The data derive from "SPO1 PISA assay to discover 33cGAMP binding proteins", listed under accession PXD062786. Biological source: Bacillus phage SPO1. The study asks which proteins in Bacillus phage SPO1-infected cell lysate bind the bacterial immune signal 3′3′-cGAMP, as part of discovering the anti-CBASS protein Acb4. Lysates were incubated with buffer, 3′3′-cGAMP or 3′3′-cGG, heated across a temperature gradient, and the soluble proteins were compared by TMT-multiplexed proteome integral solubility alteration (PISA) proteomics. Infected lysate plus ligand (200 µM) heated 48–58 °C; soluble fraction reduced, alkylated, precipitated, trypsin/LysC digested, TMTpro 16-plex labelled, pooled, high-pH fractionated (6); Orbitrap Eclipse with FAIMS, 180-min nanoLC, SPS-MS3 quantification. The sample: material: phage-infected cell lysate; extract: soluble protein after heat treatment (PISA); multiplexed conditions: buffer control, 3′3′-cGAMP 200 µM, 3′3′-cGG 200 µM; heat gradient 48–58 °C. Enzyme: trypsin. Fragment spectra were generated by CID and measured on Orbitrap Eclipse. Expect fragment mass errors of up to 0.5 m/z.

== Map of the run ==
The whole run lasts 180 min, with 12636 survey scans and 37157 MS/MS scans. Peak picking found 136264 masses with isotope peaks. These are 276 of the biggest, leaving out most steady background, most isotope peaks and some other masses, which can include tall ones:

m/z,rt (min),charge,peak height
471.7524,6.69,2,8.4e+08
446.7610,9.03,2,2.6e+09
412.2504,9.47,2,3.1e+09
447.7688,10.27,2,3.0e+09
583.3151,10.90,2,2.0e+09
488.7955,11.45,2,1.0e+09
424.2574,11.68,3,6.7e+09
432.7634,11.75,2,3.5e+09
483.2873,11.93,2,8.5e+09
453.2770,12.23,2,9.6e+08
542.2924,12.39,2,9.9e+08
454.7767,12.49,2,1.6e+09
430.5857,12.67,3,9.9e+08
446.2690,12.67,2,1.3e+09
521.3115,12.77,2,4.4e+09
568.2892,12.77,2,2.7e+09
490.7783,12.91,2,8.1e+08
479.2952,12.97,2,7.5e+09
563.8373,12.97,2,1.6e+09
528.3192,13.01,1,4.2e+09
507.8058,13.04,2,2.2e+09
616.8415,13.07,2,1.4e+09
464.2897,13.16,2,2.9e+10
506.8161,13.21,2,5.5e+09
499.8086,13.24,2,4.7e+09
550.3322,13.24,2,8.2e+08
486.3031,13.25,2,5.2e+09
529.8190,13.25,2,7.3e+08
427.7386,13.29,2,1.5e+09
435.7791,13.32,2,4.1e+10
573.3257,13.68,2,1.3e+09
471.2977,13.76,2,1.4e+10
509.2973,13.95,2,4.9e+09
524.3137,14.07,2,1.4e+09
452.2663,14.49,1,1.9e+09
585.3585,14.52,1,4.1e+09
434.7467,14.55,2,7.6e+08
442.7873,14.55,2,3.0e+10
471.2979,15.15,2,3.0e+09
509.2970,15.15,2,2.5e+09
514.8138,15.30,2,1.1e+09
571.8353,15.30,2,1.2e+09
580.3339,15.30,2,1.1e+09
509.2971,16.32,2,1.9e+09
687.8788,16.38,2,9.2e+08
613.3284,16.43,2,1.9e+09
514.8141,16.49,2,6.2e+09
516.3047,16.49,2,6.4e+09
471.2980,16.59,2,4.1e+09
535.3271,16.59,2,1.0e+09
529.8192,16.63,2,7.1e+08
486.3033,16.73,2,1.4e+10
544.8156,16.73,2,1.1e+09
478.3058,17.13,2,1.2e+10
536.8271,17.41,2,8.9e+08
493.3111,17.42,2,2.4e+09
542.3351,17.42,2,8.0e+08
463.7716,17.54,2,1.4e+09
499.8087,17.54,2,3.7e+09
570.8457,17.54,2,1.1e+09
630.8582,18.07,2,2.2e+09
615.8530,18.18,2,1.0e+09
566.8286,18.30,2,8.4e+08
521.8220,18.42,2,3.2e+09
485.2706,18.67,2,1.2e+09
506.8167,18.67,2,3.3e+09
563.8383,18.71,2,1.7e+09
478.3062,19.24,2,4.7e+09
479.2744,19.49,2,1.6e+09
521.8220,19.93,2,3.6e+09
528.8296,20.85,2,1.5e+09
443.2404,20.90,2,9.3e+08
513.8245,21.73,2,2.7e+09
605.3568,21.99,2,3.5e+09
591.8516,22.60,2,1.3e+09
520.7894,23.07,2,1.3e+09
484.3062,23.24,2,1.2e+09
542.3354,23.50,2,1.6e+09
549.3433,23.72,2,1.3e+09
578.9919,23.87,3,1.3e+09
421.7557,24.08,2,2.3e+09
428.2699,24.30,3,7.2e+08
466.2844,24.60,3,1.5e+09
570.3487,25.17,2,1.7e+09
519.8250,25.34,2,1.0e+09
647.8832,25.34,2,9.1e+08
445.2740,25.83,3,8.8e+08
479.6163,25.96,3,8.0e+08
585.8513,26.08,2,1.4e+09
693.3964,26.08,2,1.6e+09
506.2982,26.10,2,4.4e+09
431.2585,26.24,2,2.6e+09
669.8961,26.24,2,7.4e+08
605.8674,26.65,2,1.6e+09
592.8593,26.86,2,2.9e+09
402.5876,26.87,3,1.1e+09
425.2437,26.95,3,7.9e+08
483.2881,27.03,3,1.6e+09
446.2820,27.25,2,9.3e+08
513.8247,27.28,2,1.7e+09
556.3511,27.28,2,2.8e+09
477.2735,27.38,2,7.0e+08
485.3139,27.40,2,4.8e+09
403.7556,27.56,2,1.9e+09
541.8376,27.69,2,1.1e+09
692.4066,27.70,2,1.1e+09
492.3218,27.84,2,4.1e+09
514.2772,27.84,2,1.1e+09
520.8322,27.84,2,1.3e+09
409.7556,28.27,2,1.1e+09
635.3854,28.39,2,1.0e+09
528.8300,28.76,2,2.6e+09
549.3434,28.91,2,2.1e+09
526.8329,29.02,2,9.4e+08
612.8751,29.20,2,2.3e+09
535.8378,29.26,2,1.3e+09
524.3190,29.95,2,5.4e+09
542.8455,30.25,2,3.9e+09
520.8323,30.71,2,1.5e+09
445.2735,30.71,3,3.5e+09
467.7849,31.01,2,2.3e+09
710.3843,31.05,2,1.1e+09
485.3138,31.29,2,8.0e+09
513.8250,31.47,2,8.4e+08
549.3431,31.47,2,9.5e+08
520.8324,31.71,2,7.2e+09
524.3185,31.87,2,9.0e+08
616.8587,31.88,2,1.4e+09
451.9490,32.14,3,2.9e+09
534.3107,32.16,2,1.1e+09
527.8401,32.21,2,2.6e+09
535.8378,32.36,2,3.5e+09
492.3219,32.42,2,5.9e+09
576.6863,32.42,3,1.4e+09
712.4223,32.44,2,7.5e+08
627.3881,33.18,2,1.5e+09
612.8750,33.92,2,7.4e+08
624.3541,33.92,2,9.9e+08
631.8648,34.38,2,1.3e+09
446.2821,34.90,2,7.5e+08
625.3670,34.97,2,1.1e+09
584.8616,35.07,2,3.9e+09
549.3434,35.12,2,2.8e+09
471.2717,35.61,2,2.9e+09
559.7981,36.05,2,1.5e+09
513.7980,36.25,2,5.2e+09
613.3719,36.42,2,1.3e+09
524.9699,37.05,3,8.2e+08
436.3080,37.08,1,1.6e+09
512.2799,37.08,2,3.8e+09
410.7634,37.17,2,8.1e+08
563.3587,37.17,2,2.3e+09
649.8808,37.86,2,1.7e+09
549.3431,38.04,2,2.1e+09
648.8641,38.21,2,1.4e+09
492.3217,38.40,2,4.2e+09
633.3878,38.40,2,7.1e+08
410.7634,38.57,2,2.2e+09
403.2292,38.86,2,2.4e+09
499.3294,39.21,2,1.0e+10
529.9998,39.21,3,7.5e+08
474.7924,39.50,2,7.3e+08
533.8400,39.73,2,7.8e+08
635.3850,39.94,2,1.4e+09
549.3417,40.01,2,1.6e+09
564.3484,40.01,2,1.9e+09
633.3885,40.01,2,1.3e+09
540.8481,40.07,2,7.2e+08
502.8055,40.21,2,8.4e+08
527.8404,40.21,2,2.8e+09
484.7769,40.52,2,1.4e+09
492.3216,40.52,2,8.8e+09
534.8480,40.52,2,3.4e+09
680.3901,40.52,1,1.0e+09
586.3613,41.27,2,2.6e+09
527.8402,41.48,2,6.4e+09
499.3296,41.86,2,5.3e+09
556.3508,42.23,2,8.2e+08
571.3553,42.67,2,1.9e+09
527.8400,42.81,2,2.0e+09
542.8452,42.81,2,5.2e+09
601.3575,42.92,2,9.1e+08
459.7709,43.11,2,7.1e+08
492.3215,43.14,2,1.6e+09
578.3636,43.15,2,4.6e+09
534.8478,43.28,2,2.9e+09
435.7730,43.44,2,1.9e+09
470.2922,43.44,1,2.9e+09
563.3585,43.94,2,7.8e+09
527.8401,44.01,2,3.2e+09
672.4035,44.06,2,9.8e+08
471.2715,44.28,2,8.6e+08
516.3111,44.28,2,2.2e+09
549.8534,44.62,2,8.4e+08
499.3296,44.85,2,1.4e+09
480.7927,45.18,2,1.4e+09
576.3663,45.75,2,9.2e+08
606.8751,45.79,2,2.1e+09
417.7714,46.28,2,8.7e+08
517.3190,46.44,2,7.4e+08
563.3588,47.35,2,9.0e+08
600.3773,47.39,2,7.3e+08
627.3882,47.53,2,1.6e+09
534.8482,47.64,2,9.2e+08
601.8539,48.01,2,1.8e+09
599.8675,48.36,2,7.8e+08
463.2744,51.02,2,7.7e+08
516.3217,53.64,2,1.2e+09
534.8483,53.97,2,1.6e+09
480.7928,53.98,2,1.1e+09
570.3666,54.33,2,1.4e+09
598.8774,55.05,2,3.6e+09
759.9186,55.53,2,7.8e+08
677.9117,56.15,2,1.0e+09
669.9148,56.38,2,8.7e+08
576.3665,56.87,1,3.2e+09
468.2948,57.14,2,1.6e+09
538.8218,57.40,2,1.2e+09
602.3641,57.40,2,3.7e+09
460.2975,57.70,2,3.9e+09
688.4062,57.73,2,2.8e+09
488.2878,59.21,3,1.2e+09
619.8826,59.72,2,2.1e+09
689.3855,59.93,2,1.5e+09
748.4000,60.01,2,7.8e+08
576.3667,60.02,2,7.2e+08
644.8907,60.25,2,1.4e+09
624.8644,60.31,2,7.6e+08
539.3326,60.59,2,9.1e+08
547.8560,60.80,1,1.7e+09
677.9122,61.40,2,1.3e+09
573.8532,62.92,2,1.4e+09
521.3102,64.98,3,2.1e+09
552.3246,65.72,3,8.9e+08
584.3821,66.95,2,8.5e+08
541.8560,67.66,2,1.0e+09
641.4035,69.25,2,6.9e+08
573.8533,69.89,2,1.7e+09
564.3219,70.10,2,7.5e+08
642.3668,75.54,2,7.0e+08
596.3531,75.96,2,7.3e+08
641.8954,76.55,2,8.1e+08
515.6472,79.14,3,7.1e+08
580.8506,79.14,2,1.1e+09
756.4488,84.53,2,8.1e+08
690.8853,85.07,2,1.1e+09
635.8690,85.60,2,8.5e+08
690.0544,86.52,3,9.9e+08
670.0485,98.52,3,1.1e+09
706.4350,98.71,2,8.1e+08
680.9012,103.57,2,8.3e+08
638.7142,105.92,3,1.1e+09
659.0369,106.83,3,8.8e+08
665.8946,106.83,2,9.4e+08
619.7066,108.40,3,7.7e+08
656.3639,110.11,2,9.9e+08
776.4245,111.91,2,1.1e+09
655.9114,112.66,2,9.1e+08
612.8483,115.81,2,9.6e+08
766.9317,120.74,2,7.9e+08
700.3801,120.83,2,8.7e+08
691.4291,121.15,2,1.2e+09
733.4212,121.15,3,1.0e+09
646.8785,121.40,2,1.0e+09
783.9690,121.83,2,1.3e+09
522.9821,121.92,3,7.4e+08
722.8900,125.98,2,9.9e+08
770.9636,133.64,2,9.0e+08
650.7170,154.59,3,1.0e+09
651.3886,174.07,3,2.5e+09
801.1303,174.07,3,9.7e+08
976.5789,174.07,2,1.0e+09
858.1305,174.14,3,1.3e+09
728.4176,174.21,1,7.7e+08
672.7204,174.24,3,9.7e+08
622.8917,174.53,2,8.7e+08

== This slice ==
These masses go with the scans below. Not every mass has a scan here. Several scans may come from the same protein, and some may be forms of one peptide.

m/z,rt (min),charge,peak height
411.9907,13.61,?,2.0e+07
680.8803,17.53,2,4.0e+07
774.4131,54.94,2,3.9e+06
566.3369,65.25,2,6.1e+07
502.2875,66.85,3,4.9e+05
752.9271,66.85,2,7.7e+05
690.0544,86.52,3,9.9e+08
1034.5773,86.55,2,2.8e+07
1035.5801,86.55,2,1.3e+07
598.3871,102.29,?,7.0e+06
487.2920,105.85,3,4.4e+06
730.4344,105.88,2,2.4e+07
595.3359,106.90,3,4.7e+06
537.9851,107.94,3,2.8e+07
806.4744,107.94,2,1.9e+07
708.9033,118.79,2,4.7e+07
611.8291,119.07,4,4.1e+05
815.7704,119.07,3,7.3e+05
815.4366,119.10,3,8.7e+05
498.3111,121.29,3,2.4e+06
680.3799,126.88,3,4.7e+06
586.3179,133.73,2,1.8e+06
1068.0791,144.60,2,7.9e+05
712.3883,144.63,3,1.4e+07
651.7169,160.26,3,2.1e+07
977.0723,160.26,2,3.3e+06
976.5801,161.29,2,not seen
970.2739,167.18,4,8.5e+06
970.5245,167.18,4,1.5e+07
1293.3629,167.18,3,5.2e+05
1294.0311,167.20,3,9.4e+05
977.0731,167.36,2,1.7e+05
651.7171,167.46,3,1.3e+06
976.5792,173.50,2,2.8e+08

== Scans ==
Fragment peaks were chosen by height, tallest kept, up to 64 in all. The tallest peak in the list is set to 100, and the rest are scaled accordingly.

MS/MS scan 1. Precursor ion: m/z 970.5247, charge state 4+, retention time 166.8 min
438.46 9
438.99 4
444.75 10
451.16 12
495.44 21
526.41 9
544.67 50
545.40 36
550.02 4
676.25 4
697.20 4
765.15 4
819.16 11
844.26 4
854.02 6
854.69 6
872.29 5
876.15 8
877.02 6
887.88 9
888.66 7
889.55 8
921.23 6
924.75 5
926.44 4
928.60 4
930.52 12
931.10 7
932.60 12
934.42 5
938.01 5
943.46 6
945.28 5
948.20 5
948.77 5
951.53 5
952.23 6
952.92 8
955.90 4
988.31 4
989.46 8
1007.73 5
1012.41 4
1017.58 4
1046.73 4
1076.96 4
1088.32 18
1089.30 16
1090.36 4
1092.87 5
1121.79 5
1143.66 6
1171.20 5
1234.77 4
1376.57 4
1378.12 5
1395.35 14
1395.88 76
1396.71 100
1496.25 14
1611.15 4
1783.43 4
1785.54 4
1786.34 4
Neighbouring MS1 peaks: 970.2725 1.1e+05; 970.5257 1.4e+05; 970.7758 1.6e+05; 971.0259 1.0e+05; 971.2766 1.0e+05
Possible sequences:
- (tmtpro)-GTVSAVGLVPDQQESAAAQGTEQAVQYPLQVK(tmtpro) at M+1 - 85%
Fragment matches: 451.16 y1; 550.02 y2; 444.75 y5(2+); 526.41 y6(2+); 1395.88 y23(2+); 819.16 b6; 876.15 b7; 438.46 b7(2+); 989.46 b8; 495.44 b8(2+); 1088.32 b9; 544.67 b9(2+); 1496.25 b27(2+); 948.77 b17-H2O(2+); 1076.96 b20-H2O(2+)

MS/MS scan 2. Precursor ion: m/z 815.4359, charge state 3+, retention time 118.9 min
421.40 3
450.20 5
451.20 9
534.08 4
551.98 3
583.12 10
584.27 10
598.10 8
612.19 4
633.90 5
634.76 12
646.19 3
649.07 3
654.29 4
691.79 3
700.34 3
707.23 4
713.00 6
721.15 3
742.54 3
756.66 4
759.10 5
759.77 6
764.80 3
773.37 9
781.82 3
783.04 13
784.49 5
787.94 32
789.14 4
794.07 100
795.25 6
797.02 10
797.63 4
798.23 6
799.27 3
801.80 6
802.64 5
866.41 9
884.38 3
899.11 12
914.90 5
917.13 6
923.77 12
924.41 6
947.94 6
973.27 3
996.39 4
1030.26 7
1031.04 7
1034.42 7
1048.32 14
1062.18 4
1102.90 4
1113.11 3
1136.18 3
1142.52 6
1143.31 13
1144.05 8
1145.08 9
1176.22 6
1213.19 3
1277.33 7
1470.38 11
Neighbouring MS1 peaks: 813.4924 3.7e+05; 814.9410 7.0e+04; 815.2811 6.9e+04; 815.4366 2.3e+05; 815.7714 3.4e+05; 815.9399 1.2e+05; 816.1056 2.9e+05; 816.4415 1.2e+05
Possible sequences:
- (tmtpro)-EIVLTGIHTGGYGEDM(ox)K(tmtpro) - 99%
Fragment matches: 451.20 y1; 598.10 y2; 713.00 y3; 899.11 y5; 1062.18 y6; 1176.22 y8; 1277.33 y9; 646.19 b3; 584.27 b8(2+); 634.76 b9(2+); 691.79 b11(2+); 773.37 b12(2+); 801.80 b13(2+); 866.41 b14(2+); 923.77 b15(2+)

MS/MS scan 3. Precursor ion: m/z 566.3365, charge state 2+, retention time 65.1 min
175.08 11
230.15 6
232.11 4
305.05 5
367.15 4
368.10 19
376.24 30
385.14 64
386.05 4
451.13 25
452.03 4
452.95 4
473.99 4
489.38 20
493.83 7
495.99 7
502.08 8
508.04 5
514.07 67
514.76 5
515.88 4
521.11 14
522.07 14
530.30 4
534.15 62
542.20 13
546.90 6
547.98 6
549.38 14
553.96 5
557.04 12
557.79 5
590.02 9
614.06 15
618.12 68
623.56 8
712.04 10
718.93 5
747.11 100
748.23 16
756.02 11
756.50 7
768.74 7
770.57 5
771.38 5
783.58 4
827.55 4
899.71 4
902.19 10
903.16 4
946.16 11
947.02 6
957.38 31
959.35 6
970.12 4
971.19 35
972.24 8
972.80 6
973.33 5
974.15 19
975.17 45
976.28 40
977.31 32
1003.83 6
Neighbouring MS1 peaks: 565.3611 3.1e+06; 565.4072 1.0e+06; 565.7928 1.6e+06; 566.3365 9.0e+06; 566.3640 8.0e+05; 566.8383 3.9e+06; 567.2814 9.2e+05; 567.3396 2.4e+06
Possible sequences:
- (tmtpro)-ALEEPIR - 95%
Fragment matches: 175.08 y1; 385.14 y3; 514.07 y4; 756.02 y6; 376.24 b1; 489.38 b2; 618.12 b3; 747.11 b4; 957.38 b6; 367.15 y3-H2O; 368.10 y3-NH3; 495.99 y4-H2O; 557.04 p-H2O(2+); 386.05 y3 iso1; 748.23 b4 iso1

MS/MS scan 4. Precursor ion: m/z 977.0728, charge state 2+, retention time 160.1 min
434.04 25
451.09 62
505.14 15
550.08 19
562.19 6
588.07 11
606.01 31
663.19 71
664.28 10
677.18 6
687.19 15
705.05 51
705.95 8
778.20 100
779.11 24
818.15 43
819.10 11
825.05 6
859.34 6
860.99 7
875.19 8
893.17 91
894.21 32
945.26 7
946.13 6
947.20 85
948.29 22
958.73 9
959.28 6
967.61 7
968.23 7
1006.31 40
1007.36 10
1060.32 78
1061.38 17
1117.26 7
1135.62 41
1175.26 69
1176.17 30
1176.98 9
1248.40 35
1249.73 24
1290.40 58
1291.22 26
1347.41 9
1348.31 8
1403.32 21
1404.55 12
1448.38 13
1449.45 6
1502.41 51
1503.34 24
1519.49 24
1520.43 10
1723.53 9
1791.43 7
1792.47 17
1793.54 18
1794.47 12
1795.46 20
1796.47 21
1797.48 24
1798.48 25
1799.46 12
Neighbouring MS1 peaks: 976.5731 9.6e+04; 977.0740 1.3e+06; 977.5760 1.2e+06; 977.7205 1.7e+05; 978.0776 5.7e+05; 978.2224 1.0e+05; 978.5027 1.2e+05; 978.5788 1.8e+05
Possible sequences:
- (tmtpro)-EATVLELN(deam)DLVK(tmtpro) - 99%
Fragment matches: 451.09 y1; 550.08 y2; 663.19 y3; 778.20 y4; 893.17 y5; 1006.31 y6; 1248.40 y8; 1347.41 y9; 1519.49 y11; 434.04 b1; 505.14 b2; 606.01 b3; 705.05 b4; 818.15 b5; 947.20 b6; 1060.32 b7; 1175.26 b8; 1290.40 b9; 1403.32 b10; 1502.41 b11; 875.19 y5-H2O; 1117.26 y7-H2O; 588.07 b3-H2O; 687.19 b4-H2O; 677.18 a4; 967.61 p-H2O(2+); 664.28 y3 iso1; 705.95 b4 iso1; 779.11 y4 iso1; 819.10 b5 iso1; 894.21 y5 iso1; 948.29 b6 iso1; 1007.36 y6 iso1; 1061.38 b7 iso1; 1176.17 b8 iso1; 1291.22 b9 iso1; 1348.31 y9 iso1; 1503.34 b11 iso1; 1520.43 y11 iso1

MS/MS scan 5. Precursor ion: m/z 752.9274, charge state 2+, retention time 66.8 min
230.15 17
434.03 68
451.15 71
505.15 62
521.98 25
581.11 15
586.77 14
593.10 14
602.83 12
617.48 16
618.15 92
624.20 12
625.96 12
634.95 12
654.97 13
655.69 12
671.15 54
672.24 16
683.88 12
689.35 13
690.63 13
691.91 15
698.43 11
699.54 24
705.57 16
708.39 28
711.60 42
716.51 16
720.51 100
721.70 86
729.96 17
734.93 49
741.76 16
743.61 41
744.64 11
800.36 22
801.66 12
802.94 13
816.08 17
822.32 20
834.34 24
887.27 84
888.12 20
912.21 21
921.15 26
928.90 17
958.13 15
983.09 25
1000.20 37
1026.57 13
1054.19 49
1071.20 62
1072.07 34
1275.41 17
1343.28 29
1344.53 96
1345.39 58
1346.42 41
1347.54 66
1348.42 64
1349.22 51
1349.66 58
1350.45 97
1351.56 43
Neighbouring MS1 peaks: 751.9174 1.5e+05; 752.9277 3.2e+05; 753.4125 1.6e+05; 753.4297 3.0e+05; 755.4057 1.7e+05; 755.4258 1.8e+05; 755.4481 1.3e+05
Possible sequences:
- (tmtpro)-EAISEGYK(tmtpro) - 99%
Fragment matches: 451.15 y1; 671.15 y3; 800.36 y4; 887.27 y5; 1000.20 y6; 1071.20 y7; 434.03 b1; 505.15 b2; 618.15 b3; 834.34 b5; 1054.19 b7; 743.61 p-H2O(2+); 672.24 y3 iso1; 888.12 y5 iso1; 1072.07 y7 iso1

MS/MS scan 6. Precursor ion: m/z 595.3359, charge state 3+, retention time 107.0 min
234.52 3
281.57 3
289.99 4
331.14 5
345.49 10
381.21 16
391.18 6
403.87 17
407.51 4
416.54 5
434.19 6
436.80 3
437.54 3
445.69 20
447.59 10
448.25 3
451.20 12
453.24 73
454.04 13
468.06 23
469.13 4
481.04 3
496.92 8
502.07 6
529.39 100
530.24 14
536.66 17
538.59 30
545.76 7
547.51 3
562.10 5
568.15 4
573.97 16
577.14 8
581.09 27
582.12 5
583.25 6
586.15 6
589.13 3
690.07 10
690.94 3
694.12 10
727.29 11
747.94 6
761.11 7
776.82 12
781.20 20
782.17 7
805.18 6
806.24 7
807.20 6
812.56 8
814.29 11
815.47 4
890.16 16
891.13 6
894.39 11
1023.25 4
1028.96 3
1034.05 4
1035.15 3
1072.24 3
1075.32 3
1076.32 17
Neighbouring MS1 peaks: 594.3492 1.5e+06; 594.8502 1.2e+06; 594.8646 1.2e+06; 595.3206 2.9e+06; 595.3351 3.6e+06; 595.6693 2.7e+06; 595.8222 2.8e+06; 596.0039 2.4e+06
Possible sequences:
- (tmtpro)-EQQAELSILHVGR - 99%
Fragment matches: 331.14 y3; 468.06 y4; 581.09 y5; 694.12 y6; 781.20 y7; 391.18 y7(2+); 894.39 y8; 447.59 y8(2+); 1023.25 y9; 547.51 y10(2+); 434.19 b1; 562.10 b2; 690.07 b3; 345.49 b3(2+); 761.11 b4; 381.21 b4(2+); 890.16 b5; 445.69 b5(2+); 502.07 b6(2+); 727.29 b10(2+); 776.82 b11(2+); 805.18 b12(2+); 538.59 y10-H2O(2+); 536.66 b7-H2O(2+); 469.13 y4 iso1; 582.12 y5 iso1; 690.94 b3 iso1; 782.17 y7 iso1; 891.13 b5 iso1

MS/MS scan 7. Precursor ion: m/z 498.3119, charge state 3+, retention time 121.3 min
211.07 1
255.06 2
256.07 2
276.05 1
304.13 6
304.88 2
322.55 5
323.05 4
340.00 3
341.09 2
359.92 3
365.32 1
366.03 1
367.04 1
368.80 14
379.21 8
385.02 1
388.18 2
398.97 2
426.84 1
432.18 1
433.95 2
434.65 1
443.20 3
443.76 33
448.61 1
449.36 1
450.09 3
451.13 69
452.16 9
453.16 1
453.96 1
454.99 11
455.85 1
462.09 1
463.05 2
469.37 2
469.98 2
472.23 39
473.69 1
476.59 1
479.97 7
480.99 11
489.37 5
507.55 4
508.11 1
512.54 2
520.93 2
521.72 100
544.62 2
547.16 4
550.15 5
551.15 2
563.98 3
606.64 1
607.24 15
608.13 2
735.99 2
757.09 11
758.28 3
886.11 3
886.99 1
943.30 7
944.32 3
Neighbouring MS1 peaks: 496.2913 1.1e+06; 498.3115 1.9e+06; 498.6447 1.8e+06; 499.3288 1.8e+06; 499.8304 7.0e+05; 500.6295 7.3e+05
Possible sequences:
- (tmtpro)-ELPIEGVK(tmtpro) - 99%
Fragment matches: 451.13 y1; 550.15 y2; 607.24 y3; 304.13 y3(2+); 368.80 y4(2+); 547.16 b2; 757.09 b4; 379.21 b4(2+); 443.76 b5(2+); 943.30 b6; 472.23 b6(2+); 521.72 b7(2+); 463.05 b6-H2O(2+); 452.16 y1 iso1; 551.15 y2 iso1; 608.13 y3 iso1; 758.28 b4 iso1; 944.32 b6 iso1

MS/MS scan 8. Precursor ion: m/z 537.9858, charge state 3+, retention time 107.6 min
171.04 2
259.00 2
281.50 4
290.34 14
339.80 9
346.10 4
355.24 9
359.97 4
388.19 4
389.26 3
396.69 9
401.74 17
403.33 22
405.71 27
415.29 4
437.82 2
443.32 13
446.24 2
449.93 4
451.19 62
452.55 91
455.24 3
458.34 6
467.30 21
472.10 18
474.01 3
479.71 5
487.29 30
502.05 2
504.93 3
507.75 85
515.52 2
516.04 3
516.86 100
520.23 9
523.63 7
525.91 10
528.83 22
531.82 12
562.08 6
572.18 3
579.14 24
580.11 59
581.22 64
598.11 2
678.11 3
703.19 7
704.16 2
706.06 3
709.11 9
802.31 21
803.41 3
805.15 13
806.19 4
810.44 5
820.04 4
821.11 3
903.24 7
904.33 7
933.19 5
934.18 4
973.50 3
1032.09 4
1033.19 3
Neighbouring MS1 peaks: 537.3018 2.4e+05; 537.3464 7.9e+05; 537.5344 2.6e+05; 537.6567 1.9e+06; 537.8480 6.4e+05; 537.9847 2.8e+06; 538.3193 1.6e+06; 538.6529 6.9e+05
Possible sequences:
- (tmtpro)-VLGEVTEEK(tmtpro) - 99%
Fragment matches: 451.19 y1; 580.11 y2; 709.11 y3; 355.24 y3(2+); 810.44 y4; 405.71 y4(2+); 455.24 y5(2+); 520.23 y6(2+); 703.19 b4; 802.31 b5; 401.74 b5(2+); 903.24 b6; 452.55 b6(2+); 516.86 b7(2+); 581.22 b8(2+); 562.08 y2-H2O; 396.69 y4-H2O(2+); 443.32 b6-H2O(2+); 507.75 b7-H2O(2+); 531.82 p-H2O(3+); 704.16 b4 iso1; 803.41 b5 iso1

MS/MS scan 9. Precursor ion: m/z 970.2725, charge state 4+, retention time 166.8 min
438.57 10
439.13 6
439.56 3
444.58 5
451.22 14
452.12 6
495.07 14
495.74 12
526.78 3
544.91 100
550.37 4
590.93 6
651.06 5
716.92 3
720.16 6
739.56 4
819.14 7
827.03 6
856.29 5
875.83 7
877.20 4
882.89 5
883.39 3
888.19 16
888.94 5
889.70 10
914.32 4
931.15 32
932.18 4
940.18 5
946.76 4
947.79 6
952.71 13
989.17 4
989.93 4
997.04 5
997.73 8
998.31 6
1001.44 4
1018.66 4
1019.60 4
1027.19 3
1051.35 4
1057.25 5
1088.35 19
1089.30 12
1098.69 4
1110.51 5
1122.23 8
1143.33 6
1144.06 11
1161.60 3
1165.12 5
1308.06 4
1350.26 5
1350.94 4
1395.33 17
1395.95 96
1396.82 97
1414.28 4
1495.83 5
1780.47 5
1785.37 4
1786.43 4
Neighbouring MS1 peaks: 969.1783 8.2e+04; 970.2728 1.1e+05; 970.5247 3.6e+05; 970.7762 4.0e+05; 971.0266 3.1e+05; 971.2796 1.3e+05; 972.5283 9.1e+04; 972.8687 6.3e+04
Possible sequences:
- (tmtpro)-GTVSAVGLVPDQQESAAAQGTEQAVQYPLQVK(tmtpro) - 90%
Fragment matches: 451.22 y1; 888.19 y5; 444.58 y5(2+); 1051.35 y6; 882.89 y13(2+); 946.76 y14(2+); 1395.95 y23(2+); 720.16 b5; 819.14 b6; 438.57 b7(2+); 989.17 b8; 495.07 b8(2+); 1088.35 b9; 544.91 b9(2+); 1057.25 b19(2+); 1089.30 b9 iso1

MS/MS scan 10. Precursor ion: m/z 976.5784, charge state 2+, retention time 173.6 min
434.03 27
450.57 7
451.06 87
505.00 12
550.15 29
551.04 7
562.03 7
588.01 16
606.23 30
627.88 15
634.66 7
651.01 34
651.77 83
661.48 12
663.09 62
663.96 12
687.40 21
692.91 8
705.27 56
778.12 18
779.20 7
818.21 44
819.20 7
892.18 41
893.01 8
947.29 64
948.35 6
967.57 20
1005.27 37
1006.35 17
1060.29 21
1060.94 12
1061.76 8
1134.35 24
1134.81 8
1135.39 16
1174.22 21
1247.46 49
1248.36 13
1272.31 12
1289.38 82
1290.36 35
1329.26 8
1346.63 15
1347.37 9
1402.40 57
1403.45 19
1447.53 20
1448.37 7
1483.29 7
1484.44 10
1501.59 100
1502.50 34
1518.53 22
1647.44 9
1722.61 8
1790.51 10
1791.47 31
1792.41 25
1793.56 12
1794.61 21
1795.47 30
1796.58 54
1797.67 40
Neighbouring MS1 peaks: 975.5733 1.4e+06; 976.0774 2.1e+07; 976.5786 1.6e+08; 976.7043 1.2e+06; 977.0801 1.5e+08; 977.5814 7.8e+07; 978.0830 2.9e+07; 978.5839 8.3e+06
Against scan 4, the neutral mass is about 0.99 Da lighter. Recurring here: scan 4's b4, b5, b6, b7, y1, y2, y3 and y4.
Possible sequences:
- (tmtpro)-EATVLELNDLVK(tmtpro) - 99%
Fragment matches: 451.06 y1; 550.15 y2; 663.09 y3; 778.12 y4; 892.18 y5; 1005.27 y6; 1134.35 y7; 1247.46 y8; 1346.63 y9; 1447.53 y10; 1518.53 y11; 434.03 b1; 505.00 b2; 606.23 b3; 705.27 b4; 818.21 b5; 947.29 b6; 1060.29 b7; 1289.38 b9; 1402.40 b10; 1501.59 b11; 588.01 b3-H2O; 1272.31 b9-NH3; 967.57 p-H2O(2+); 551.04 y2 iso1; 663.96 y3 iso1; 779.20 y4 iso1; 819.20 b5 iso1; 893.01 y5 iso1; 948.35 b6 iso1; 1006.35 y6 iso1; 1248.36 y8 iso1; 1290.36 b9 iso1; 1403.45 b10 iso1; 1448.37 y10 iso1; 1502.50 b11 iso1

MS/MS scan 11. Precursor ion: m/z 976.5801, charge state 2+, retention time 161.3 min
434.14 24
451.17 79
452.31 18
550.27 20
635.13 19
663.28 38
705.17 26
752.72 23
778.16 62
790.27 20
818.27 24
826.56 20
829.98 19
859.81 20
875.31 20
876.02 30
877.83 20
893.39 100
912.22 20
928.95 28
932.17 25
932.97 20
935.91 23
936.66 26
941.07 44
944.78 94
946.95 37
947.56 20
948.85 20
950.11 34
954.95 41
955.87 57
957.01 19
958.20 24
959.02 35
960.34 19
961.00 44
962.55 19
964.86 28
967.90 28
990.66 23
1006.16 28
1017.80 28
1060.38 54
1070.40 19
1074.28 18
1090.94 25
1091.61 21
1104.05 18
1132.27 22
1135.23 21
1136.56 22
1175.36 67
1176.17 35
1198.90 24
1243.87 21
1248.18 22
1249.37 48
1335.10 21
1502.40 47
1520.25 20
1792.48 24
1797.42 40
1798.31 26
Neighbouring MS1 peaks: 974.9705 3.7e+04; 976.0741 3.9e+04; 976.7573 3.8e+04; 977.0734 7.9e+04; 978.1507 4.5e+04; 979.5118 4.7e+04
Same precursor as scan 10, but 12 min earlier. Recurring here: that scan's b4, b5, b6, b7, y1, y2, y3 and y4.
Possible sequences:
- (tmtpro)-EATVLELNDLVK(tmtpro) - 99%
Fragment matches: 451.17 y1; 550.27 y2; 663.28 y3; 778.16 y4; 434.14 b1; 705.17 b4; 818.27 b5; 947.56 b6; 1060.38 b7; 875.31 y5-NH3; 790.27 a5; 452.31 y1 iso1

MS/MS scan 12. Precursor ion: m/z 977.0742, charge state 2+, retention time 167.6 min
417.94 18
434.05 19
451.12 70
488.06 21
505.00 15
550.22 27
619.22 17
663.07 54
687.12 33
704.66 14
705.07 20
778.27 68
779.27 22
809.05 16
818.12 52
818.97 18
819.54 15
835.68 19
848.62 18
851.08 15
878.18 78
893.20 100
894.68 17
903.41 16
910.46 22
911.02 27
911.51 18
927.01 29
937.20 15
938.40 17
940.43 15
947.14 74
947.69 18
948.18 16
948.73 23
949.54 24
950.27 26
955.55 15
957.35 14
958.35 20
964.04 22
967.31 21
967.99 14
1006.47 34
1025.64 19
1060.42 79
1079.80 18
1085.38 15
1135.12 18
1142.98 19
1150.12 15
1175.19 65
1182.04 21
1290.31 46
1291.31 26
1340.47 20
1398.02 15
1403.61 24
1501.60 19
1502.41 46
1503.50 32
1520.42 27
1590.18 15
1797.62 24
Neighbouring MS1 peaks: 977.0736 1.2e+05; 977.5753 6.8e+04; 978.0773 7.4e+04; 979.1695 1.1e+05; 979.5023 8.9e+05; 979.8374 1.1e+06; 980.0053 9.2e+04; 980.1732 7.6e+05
The same precursor as scan 4, but 8 min later. Recurring here: that scan's b10, b11, y1, y2, y3, y4, y5 and y6.
Possible sequences:
- (tmtpro)-EATVLELN(deam)DLVK(tmtpro) - 99%
Fragment matches: 451.12 y1; 550.22 y2; 663.07 y3; 778.27 y4; 893.20 y5; 1006.47 y6; 434.05 b1; 505.00 b2; 705.07 b4; 818.12 b5; 947.14 b6; 1060.42 b7; 1175.19 b8; 1290.31 b9; 1403.61 b10; 1502.41 b11; 1501.60 y11-H2O; 687.12 b4-H2O; 967.99 p-H2O(2+); 779.27 y4 iso1; 818.97 b5 iso1; 1291.31 b9 iso1; 1503.50 b11 iso1

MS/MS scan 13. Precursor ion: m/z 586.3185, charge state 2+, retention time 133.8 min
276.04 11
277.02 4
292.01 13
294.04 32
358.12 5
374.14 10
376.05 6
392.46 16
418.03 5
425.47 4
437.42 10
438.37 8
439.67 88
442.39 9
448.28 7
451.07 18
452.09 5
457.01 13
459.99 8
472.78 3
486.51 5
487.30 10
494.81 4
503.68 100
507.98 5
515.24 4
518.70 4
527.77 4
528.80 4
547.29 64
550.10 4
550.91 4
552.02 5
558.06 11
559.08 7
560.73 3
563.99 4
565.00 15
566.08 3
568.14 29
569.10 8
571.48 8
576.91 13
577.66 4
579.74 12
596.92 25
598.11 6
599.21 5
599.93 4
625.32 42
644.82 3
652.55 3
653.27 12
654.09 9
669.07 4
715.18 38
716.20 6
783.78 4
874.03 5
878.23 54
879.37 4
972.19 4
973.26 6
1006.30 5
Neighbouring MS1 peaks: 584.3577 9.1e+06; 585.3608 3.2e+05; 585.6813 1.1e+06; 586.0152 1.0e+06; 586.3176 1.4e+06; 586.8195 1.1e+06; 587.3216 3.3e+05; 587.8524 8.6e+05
Possible sequences:
- (tmtpro)-LEPAYQF - 99%
Fragment matches: 294.04 y2; 457.01 y3; 625.32 y5; 418.03 b1; 547.29 b2; 715.18 b4; 878.23 b5; 1006.30 b6; 276.04 y2-H2O; 716.20 b4 iso1; 879.37 b5 iso1

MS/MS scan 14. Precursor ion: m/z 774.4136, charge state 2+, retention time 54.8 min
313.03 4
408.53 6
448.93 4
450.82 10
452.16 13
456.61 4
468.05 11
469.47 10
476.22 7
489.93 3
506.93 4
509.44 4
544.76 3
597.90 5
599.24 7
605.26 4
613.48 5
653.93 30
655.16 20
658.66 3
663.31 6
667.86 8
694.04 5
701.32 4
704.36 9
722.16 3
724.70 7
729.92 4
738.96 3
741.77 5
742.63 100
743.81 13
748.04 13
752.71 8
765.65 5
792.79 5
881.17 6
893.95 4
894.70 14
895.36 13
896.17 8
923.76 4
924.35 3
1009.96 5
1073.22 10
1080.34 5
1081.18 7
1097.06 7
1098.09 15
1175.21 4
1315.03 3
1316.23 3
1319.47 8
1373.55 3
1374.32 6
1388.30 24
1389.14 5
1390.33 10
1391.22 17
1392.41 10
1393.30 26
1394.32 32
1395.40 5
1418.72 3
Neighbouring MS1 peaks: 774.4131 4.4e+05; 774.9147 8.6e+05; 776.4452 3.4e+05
Possible sequences:
- (tmtpro)-M(diox)ADLGGSEK(tmtpro) - 40%
Fragment matches: 894.70 y6; 468.05 b1

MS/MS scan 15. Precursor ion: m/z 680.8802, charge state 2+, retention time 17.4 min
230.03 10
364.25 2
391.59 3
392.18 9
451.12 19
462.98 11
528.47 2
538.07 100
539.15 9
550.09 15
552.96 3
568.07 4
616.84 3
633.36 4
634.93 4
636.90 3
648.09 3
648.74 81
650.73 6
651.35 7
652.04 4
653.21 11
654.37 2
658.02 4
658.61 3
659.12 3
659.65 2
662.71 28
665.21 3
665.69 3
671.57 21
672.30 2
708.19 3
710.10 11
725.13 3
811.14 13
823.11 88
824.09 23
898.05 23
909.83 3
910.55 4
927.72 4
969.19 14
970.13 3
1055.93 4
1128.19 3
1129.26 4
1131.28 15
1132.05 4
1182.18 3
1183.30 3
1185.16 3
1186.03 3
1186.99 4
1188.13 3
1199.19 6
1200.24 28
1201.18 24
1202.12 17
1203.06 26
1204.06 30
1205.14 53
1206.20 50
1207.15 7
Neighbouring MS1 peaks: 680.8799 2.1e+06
Possible sequences:
- (tmtpro)-SASTGDSK(tmtpro) - 99%
Fragment matches: 451.12 y1; 538.07 y2; 653.21 y3; 710.10 y4; 811.14 y5; 969.19 y7; 462.98 b2; 550.09 b3; 708.19 b5; 823.11 b6; 671.57 p-H2O(2+); 539.15 y2 iso1; 654.37 y3 iso1; 824.09 b6 iso1; 970.13 y7 iso1

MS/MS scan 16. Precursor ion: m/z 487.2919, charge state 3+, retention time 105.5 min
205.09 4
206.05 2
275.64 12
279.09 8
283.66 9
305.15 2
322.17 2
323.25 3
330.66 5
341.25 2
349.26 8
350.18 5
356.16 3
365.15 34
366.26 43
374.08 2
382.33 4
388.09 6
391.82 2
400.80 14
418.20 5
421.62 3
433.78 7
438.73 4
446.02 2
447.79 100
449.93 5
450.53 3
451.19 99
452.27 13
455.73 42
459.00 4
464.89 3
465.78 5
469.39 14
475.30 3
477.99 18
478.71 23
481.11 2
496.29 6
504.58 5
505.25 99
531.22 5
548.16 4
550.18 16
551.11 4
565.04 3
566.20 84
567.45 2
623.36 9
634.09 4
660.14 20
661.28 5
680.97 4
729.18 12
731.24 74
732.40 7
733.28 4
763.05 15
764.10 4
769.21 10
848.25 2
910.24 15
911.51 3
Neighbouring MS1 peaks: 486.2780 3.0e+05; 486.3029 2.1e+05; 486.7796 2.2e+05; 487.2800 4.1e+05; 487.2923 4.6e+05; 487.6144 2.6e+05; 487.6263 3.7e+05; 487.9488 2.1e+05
Possible sequences:
- (tmtpro)-IIEAYDK(tmtpro) - 99%
Fragment matches: 451.19 y1; 566.20 y2; 283.66 y2(2+); 729.18 y3; 365.15 y3(2+); 400.80 y4(2+); 418.20 b1; 531.22 b2; 660.14 b3; 731.24 b4; 366.26 b4(2+); 447.79 b5(2+); 505.25 b6(2+); 548.16 y2-H2O; 452.27 y1 iso1; 661.28 b3 iso1; 732.40 b4 iso1

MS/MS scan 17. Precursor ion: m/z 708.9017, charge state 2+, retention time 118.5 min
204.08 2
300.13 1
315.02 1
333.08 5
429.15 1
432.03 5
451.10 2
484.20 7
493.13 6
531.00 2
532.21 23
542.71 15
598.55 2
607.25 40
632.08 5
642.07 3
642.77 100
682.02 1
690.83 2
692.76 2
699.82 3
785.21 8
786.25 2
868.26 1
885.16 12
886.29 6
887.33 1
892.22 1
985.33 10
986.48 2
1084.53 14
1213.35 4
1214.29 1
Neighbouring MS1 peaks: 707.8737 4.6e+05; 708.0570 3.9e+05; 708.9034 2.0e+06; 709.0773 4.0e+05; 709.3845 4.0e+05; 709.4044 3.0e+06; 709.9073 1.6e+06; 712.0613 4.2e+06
Possible sequences:
- (tmtpro)-NIPGVTVVEAN - 99%
Fragment matches: 333.08 y3; 432.03 y4; 531.00 y5; 632.08 y6; 885.16 y9; 532.21 b2; 785.21 b5; 985.33 b7; 1084.53 b8; 1213.35 b9; 699.82 p-H2O(2+); 786.25 b5 iso1; 986.48 b7 iso1; 1214.29 b9 iso1

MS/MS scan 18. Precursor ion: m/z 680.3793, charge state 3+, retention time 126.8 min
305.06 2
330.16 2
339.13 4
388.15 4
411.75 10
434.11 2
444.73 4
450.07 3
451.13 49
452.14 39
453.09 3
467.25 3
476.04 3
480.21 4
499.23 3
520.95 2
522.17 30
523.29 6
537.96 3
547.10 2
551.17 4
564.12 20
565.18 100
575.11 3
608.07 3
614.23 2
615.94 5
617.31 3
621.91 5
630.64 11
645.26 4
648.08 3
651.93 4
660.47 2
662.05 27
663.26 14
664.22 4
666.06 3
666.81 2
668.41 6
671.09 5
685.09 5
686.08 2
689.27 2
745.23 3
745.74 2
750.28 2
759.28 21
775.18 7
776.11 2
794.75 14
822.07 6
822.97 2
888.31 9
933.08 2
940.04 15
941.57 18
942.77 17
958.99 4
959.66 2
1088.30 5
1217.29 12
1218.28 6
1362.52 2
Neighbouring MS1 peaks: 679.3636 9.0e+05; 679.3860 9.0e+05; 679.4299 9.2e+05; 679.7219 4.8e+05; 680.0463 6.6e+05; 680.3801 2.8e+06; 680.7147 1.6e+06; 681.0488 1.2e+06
Possible sequences:
- (tmtpro)-EIDILAEEHYAK(tmtpro) - 99%
Fragment matches: 451.13 y1; 522.17 y2; 685.09 y3; 822.07 y4; 411.75 y4(2+); 476.04 y5(2+); 689.27 y9(2+); 547.10 b2; 662.05 b3; 775.18 b4; 888.31 b5; 480.21 b6(2+); 1088.30 b7; 1217.29 b8; 759.28 b10(2+); 794.75 b11(2+); 523.29 y2 iso1; 686.08 y3 iso1; 776.11 b4 iso1; 822.97 y4 iso1; 1218.28 b8 iso1

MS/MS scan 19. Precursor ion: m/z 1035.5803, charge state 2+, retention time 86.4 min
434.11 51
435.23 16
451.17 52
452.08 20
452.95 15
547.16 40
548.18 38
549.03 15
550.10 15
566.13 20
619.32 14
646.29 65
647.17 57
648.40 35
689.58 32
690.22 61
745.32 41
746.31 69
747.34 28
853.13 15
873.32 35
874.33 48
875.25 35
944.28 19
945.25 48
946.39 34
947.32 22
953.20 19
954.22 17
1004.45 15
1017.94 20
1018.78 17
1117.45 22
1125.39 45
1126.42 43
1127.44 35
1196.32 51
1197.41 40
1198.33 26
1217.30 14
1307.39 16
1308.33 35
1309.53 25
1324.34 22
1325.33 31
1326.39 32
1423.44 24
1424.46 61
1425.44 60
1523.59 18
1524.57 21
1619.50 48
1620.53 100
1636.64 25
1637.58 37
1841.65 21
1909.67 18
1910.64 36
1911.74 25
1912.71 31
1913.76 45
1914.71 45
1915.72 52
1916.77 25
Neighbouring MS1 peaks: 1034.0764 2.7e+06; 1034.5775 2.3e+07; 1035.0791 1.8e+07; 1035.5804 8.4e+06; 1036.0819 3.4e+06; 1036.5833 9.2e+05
Possible sequences:
- (tmtpro)-ELVVQAGNTGTQ(deam)DK(tmtpro) at M+1 - 45%
- (tmtpro)-ELVVQAGN(deam)TGTQDK(tmtpro) at M+1 - 35%
Fragment matches (first sequence): 451.17 y1; 566.13 y2; 853.13 y5; 1125.39 y8; 1196.32 y9; 1423.44 y11; 434.11 b1; 547.16 b2; 646.29 b3; 745.32 b4; 873.32 b5; 944.28 b6; 1307.39 y10-NH3; 435.23 b1 iso1; 452.08 y1 iso1; 1197.41 y9 iso1

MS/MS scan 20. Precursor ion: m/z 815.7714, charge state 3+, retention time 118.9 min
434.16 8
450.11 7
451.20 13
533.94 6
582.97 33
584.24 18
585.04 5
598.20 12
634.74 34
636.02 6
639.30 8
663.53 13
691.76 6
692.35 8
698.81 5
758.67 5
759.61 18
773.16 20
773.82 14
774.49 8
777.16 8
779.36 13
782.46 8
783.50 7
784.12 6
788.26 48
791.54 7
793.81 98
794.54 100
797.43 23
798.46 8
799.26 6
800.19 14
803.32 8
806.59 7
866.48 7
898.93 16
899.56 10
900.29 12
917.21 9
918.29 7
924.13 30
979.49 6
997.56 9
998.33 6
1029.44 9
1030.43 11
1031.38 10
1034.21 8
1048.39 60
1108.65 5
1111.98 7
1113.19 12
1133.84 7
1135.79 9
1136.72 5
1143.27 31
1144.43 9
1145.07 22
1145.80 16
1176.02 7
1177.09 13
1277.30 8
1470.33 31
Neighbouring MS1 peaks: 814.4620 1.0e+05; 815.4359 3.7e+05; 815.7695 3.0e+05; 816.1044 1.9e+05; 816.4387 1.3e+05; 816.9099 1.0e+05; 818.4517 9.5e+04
Possible sequences:
- (tmtpro)-EIVLTGIHTGGYGEDM(ox)K(tmtpro) at M+1 - 99%
Fragment matches: 451.20 y1; 598.20 y2; 450.11 y5(2+); 1277.30 y9; 639.30 y9(2+); 900.29 y14(2+); 759.61 b4; 1030.43 b7; 584.24 b8(2+); 634.74 b9(2+); 663.53 b10(2+); 692.35 b11(2+); 773.16 b12(2+); 866.48 b14(2+); 924.13 b15(2+); 997.56 b16(2+); 698.81 y10-H2O(2+); 899.56 b6-H2O or y5

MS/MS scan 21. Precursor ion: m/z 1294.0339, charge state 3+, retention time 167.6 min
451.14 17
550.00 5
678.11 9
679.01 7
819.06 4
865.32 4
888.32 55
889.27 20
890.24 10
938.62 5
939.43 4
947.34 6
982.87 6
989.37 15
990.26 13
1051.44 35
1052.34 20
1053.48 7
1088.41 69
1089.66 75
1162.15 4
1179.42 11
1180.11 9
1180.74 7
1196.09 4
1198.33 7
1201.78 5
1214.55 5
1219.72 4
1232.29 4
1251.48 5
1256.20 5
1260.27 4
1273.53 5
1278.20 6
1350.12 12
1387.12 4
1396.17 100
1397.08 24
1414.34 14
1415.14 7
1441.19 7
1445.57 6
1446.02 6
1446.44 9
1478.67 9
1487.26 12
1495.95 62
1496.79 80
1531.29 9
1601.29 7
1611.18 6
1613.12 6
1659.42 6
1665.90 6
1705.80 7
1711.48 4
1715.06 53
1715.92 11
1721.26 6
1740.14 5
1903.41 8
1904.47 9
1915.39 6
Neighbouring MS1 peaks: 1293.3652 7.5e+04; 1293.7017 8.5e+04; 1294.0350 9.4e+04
Possible sequences:
- (tmtpro)-GTVSAVGLVPDQQESAAAQGTEQAVQ(deam)YPLQVK(tmtpro) at M+1 - 30%
- (tmtpro)-GTVSAVGLVPDQQESAAAQGTEQ(deam)AVQYPLQVK(tmtpro) at M+1 - 20%
- (tmtpro)-GTVSAVGLVPDQQESAAAQGTEQAVQYPLQVK(tmtpro) at M+2 - 15%
- (tmtpro)-GTVSAVGLVPDQQESAAAQGTEQAVQYPLQ(deam)VK(tmtpro) at M+1 - 5%
A deamidated peptide is hard to tell from a heavier isotope of the unmodified one.
Fragment matches (first sequence): 451.14 y1; 678.11 y3; 888.32 y5; 1051.44 y6; 1478.67 y10; 947.34 y14(2+); 982.87 y15(2+); 1162.15 y19(2+); 1396.17 y23(2+); 1446.02 y24(2+); 1531.29 y26(2+); 1659.42 y29(2+); 989.37 b8; 1088.41 b9; 1350.12 b25(2+); 1414.34 b26(2+); 1495.95 b27(2+); 1601.29 b29(2+); 1715.06 b31(2+); 1387.12 y23-H2O(2+); 1487.26 b27-H2O(2+); 1705.80 b31-H2O(2+); 889.27 y5 iso1; 1052.34 y6 iso1

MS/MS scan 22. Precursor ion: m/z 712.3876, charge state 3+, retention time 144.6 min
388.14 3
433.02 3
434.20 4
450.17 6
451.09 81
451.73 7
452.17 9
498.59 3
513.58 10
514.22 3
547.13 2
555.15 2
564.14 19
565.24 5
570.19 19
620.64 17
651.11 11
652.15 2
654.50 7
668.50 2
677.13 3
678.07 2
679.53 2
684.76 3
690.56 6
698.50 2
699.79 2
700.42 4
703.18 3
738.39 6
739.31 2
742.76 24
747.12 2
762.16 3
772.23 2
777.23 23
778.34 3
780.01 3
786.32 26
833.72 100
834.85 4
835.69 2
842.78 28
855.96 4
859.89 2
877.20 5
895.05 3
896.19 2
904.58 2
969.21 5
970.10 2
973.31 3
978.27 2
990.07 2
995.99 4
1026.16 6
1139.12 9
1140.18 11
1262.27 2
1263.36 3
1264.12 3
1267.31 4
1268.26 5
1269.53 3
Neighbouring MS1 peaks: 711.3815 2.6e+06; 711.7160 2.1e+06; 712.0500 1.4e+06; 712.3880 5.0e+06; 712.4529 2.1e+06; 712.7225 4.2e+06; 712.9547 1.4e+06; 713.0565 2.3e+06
Possible sequences:
- (tmtpro)-M(ox)FEQLGITDESLK(tmtpro) - 99%
Fragment matches: 451.09 y1; 564.14 y2; 651.11 y3; 498.59 y6(2+); 969.21 b5; 1026.16 b6; 513.58 b6(2+); 1139.12 b7; 570.19 b7(2+); 620.64 b8(2+); 742.76 b10(2+); 786.32 b11(2+); 433.02 y1-H2O; 877.20 y5-H2O; 777.23 b11-H2O(2+); 842.78 b12(2+) or y12(2+); 565.24 y2 iso1; 652.15 y3 iso1; 970.10 b5 iso1

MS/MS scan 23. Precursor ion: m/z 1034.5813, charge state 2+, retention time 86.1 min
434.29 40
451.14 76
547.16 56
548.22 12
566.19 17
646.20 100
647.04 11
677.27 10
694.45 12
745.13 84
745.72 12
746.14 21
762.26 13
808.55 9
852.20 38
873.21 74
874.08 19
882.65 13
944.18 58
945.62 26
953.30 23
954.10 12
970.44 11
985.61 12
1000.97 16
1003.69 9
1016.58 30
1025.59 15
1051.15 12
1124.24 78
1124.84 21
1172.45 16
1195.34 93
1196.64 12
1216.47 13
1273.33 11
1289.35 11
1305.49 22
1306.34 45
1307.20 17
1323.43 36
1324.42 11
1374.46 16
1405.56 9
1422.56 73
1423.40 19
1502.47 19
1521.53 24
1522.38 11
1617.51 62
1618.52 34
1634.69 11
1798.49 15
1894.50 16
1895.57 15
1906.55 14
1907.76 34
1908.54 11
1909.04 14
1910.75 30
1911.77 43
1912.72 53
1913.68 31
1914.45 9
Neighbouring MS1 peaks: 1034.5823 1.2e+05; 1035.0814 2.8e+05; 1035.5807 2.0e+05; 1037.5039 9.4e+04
Possible sequences:
- (tmtpro)-ELVVQAGNTGTQDK(tmtpro) - 99%
Fragment matches: 451.14 y1; 566.19 y2; 852.20 y5; 953.30 y6; 1124.24 y8; 1195.34 y9; 1323.43 y10; 1422.56 y11; 1521.53 y12; 1634.69 y13; 434.29 b1; 547.16 b2; 646.20 b3; 745.13 b4; 873.21 b5; 944.18 b6; 1216.47 b9; 1273.33 b10; 1374.46 b11; 1502.47 b12; 1617.51 b13; 1305.49 y10-H2O; 1405.56 y11-NH3; 1025.59 p-H2O(2+); 548.22 b2 iso1; 647.04 b3 iso1; 874.08 b5 iso1; 954.10 y6 iso1; 1324.42 y10 iso1; 1423.40 y11 iso1; 1522.38 y12 iso1; 1618.52 b13 iso1

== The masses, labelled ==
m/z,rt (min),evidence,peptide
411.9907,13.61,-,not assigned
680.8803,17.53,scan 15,(tmtpro)-SASTGDSK(tmtpro)
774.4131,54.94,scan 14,(tmtpro)-M(diox)ADLGGSEK(tmtpro) (only a guess)
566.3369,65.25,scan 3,(tmtpro)-ALEEPIR
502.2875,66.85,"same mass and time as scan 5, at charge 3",(tmtpro)-EAISEGYK(tmtpro)
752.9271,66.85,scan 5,(tmtpro)-EAISEGYK(tmtpro)
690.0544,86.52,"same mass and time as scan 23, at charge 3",(tmtpro)-ELVVQAGNTGTQDK(tmtpro)
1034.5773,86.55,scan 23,(tmtpro)-ELVVQAGNTGTQDK(tmtpro)
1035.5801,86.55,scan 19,(tmtpro)-ELVVQAGNTGTQ(deam)DK(tmtpro) at M+1 (only a guess)
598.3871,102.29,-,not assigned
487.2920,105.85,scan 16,(tmtpro)-IIEAYDK(tmtpro)
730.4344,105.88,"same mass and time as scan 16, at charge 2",(tmtpro)-IIEAYDK(tmtpro)
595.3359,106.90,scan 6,(tmtpro)-EQQAELSILHVGR
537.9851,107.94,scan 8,(tmtpro)-VLGEVTEEK(tmtpro)
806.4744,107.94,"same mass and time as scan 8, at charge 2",(tmtpro)-VLGEVTEEK(tmtpro)
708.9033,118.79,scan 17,(tmtpro)-NIPGVTVVEAN
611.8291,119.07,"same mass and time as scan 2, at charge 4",(tmtpro)-EIVLTGIHTGGYGEDM(ox)K(tmtpro)
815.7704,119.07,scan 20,(tmtpro)-EIVLTGIHTGGYGEDM(ox)K(tmtpro) at M+1
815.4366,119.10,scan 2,(tmtpro)-EIVLTGIHTGGYGEDM(ox)K(tmtpro)
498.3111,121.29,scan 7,(tmtpro)-ELPIEGVK(tmtpro)
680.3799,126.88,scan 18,(tmtpro)-EIDILAEEHYAK(tmtpro)
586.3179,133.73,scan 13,(tmtpro)-LEPAYQF
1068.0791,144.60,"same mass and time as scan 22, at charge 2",(tmtpro)-M(ox)FEQLGITDESLK(tmtpro)
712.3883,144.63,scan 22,(tmtpro)-M(ox)FEQLGITDESLK(tmtpro)
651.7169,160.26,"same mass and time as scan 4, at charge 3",(tmtpro)-EATVLELN(deam)DLVK(tmtpro)
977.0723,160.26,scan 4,(tmtpro)-EATVLELN(deam)DLVK(tmtpro)
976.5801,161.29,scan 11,(tmtpro)-EATVLELNDLVK(tmtpro)
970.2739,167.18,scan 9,(tmtpro)-GTVSAVGLVPDQQESAAAQGTEQAVQYPLQVK(tmtpro)
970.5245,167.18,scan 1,(tmtpro)-GTVSAVGLVPDQQESAAAQGTEQAVQYPLQVK(tmtpro) at M+1
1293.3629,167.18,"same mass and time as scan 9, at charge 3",(tmtpro)-GTVSAVGLVPDQQESAAAQGTEQAVQYPLQVK(tmtpro)
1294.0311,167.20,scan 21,(tmtpro)-GTVSAVGLVPDQQESAAAQGTEQAVQ(deam)YPLQVK(tmtpro) at M+1 (only a guess)
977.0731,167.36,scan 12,(tmtpro)-EATVLELN(deam)DLVK(tmtpro)
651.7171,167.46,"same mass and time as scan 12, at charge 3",(tmtpro)-EATVLELN(deam)DLVK(tmtpro)
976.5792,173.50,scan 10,(tmtpro)-EATVLELNDLVK(tmtpro)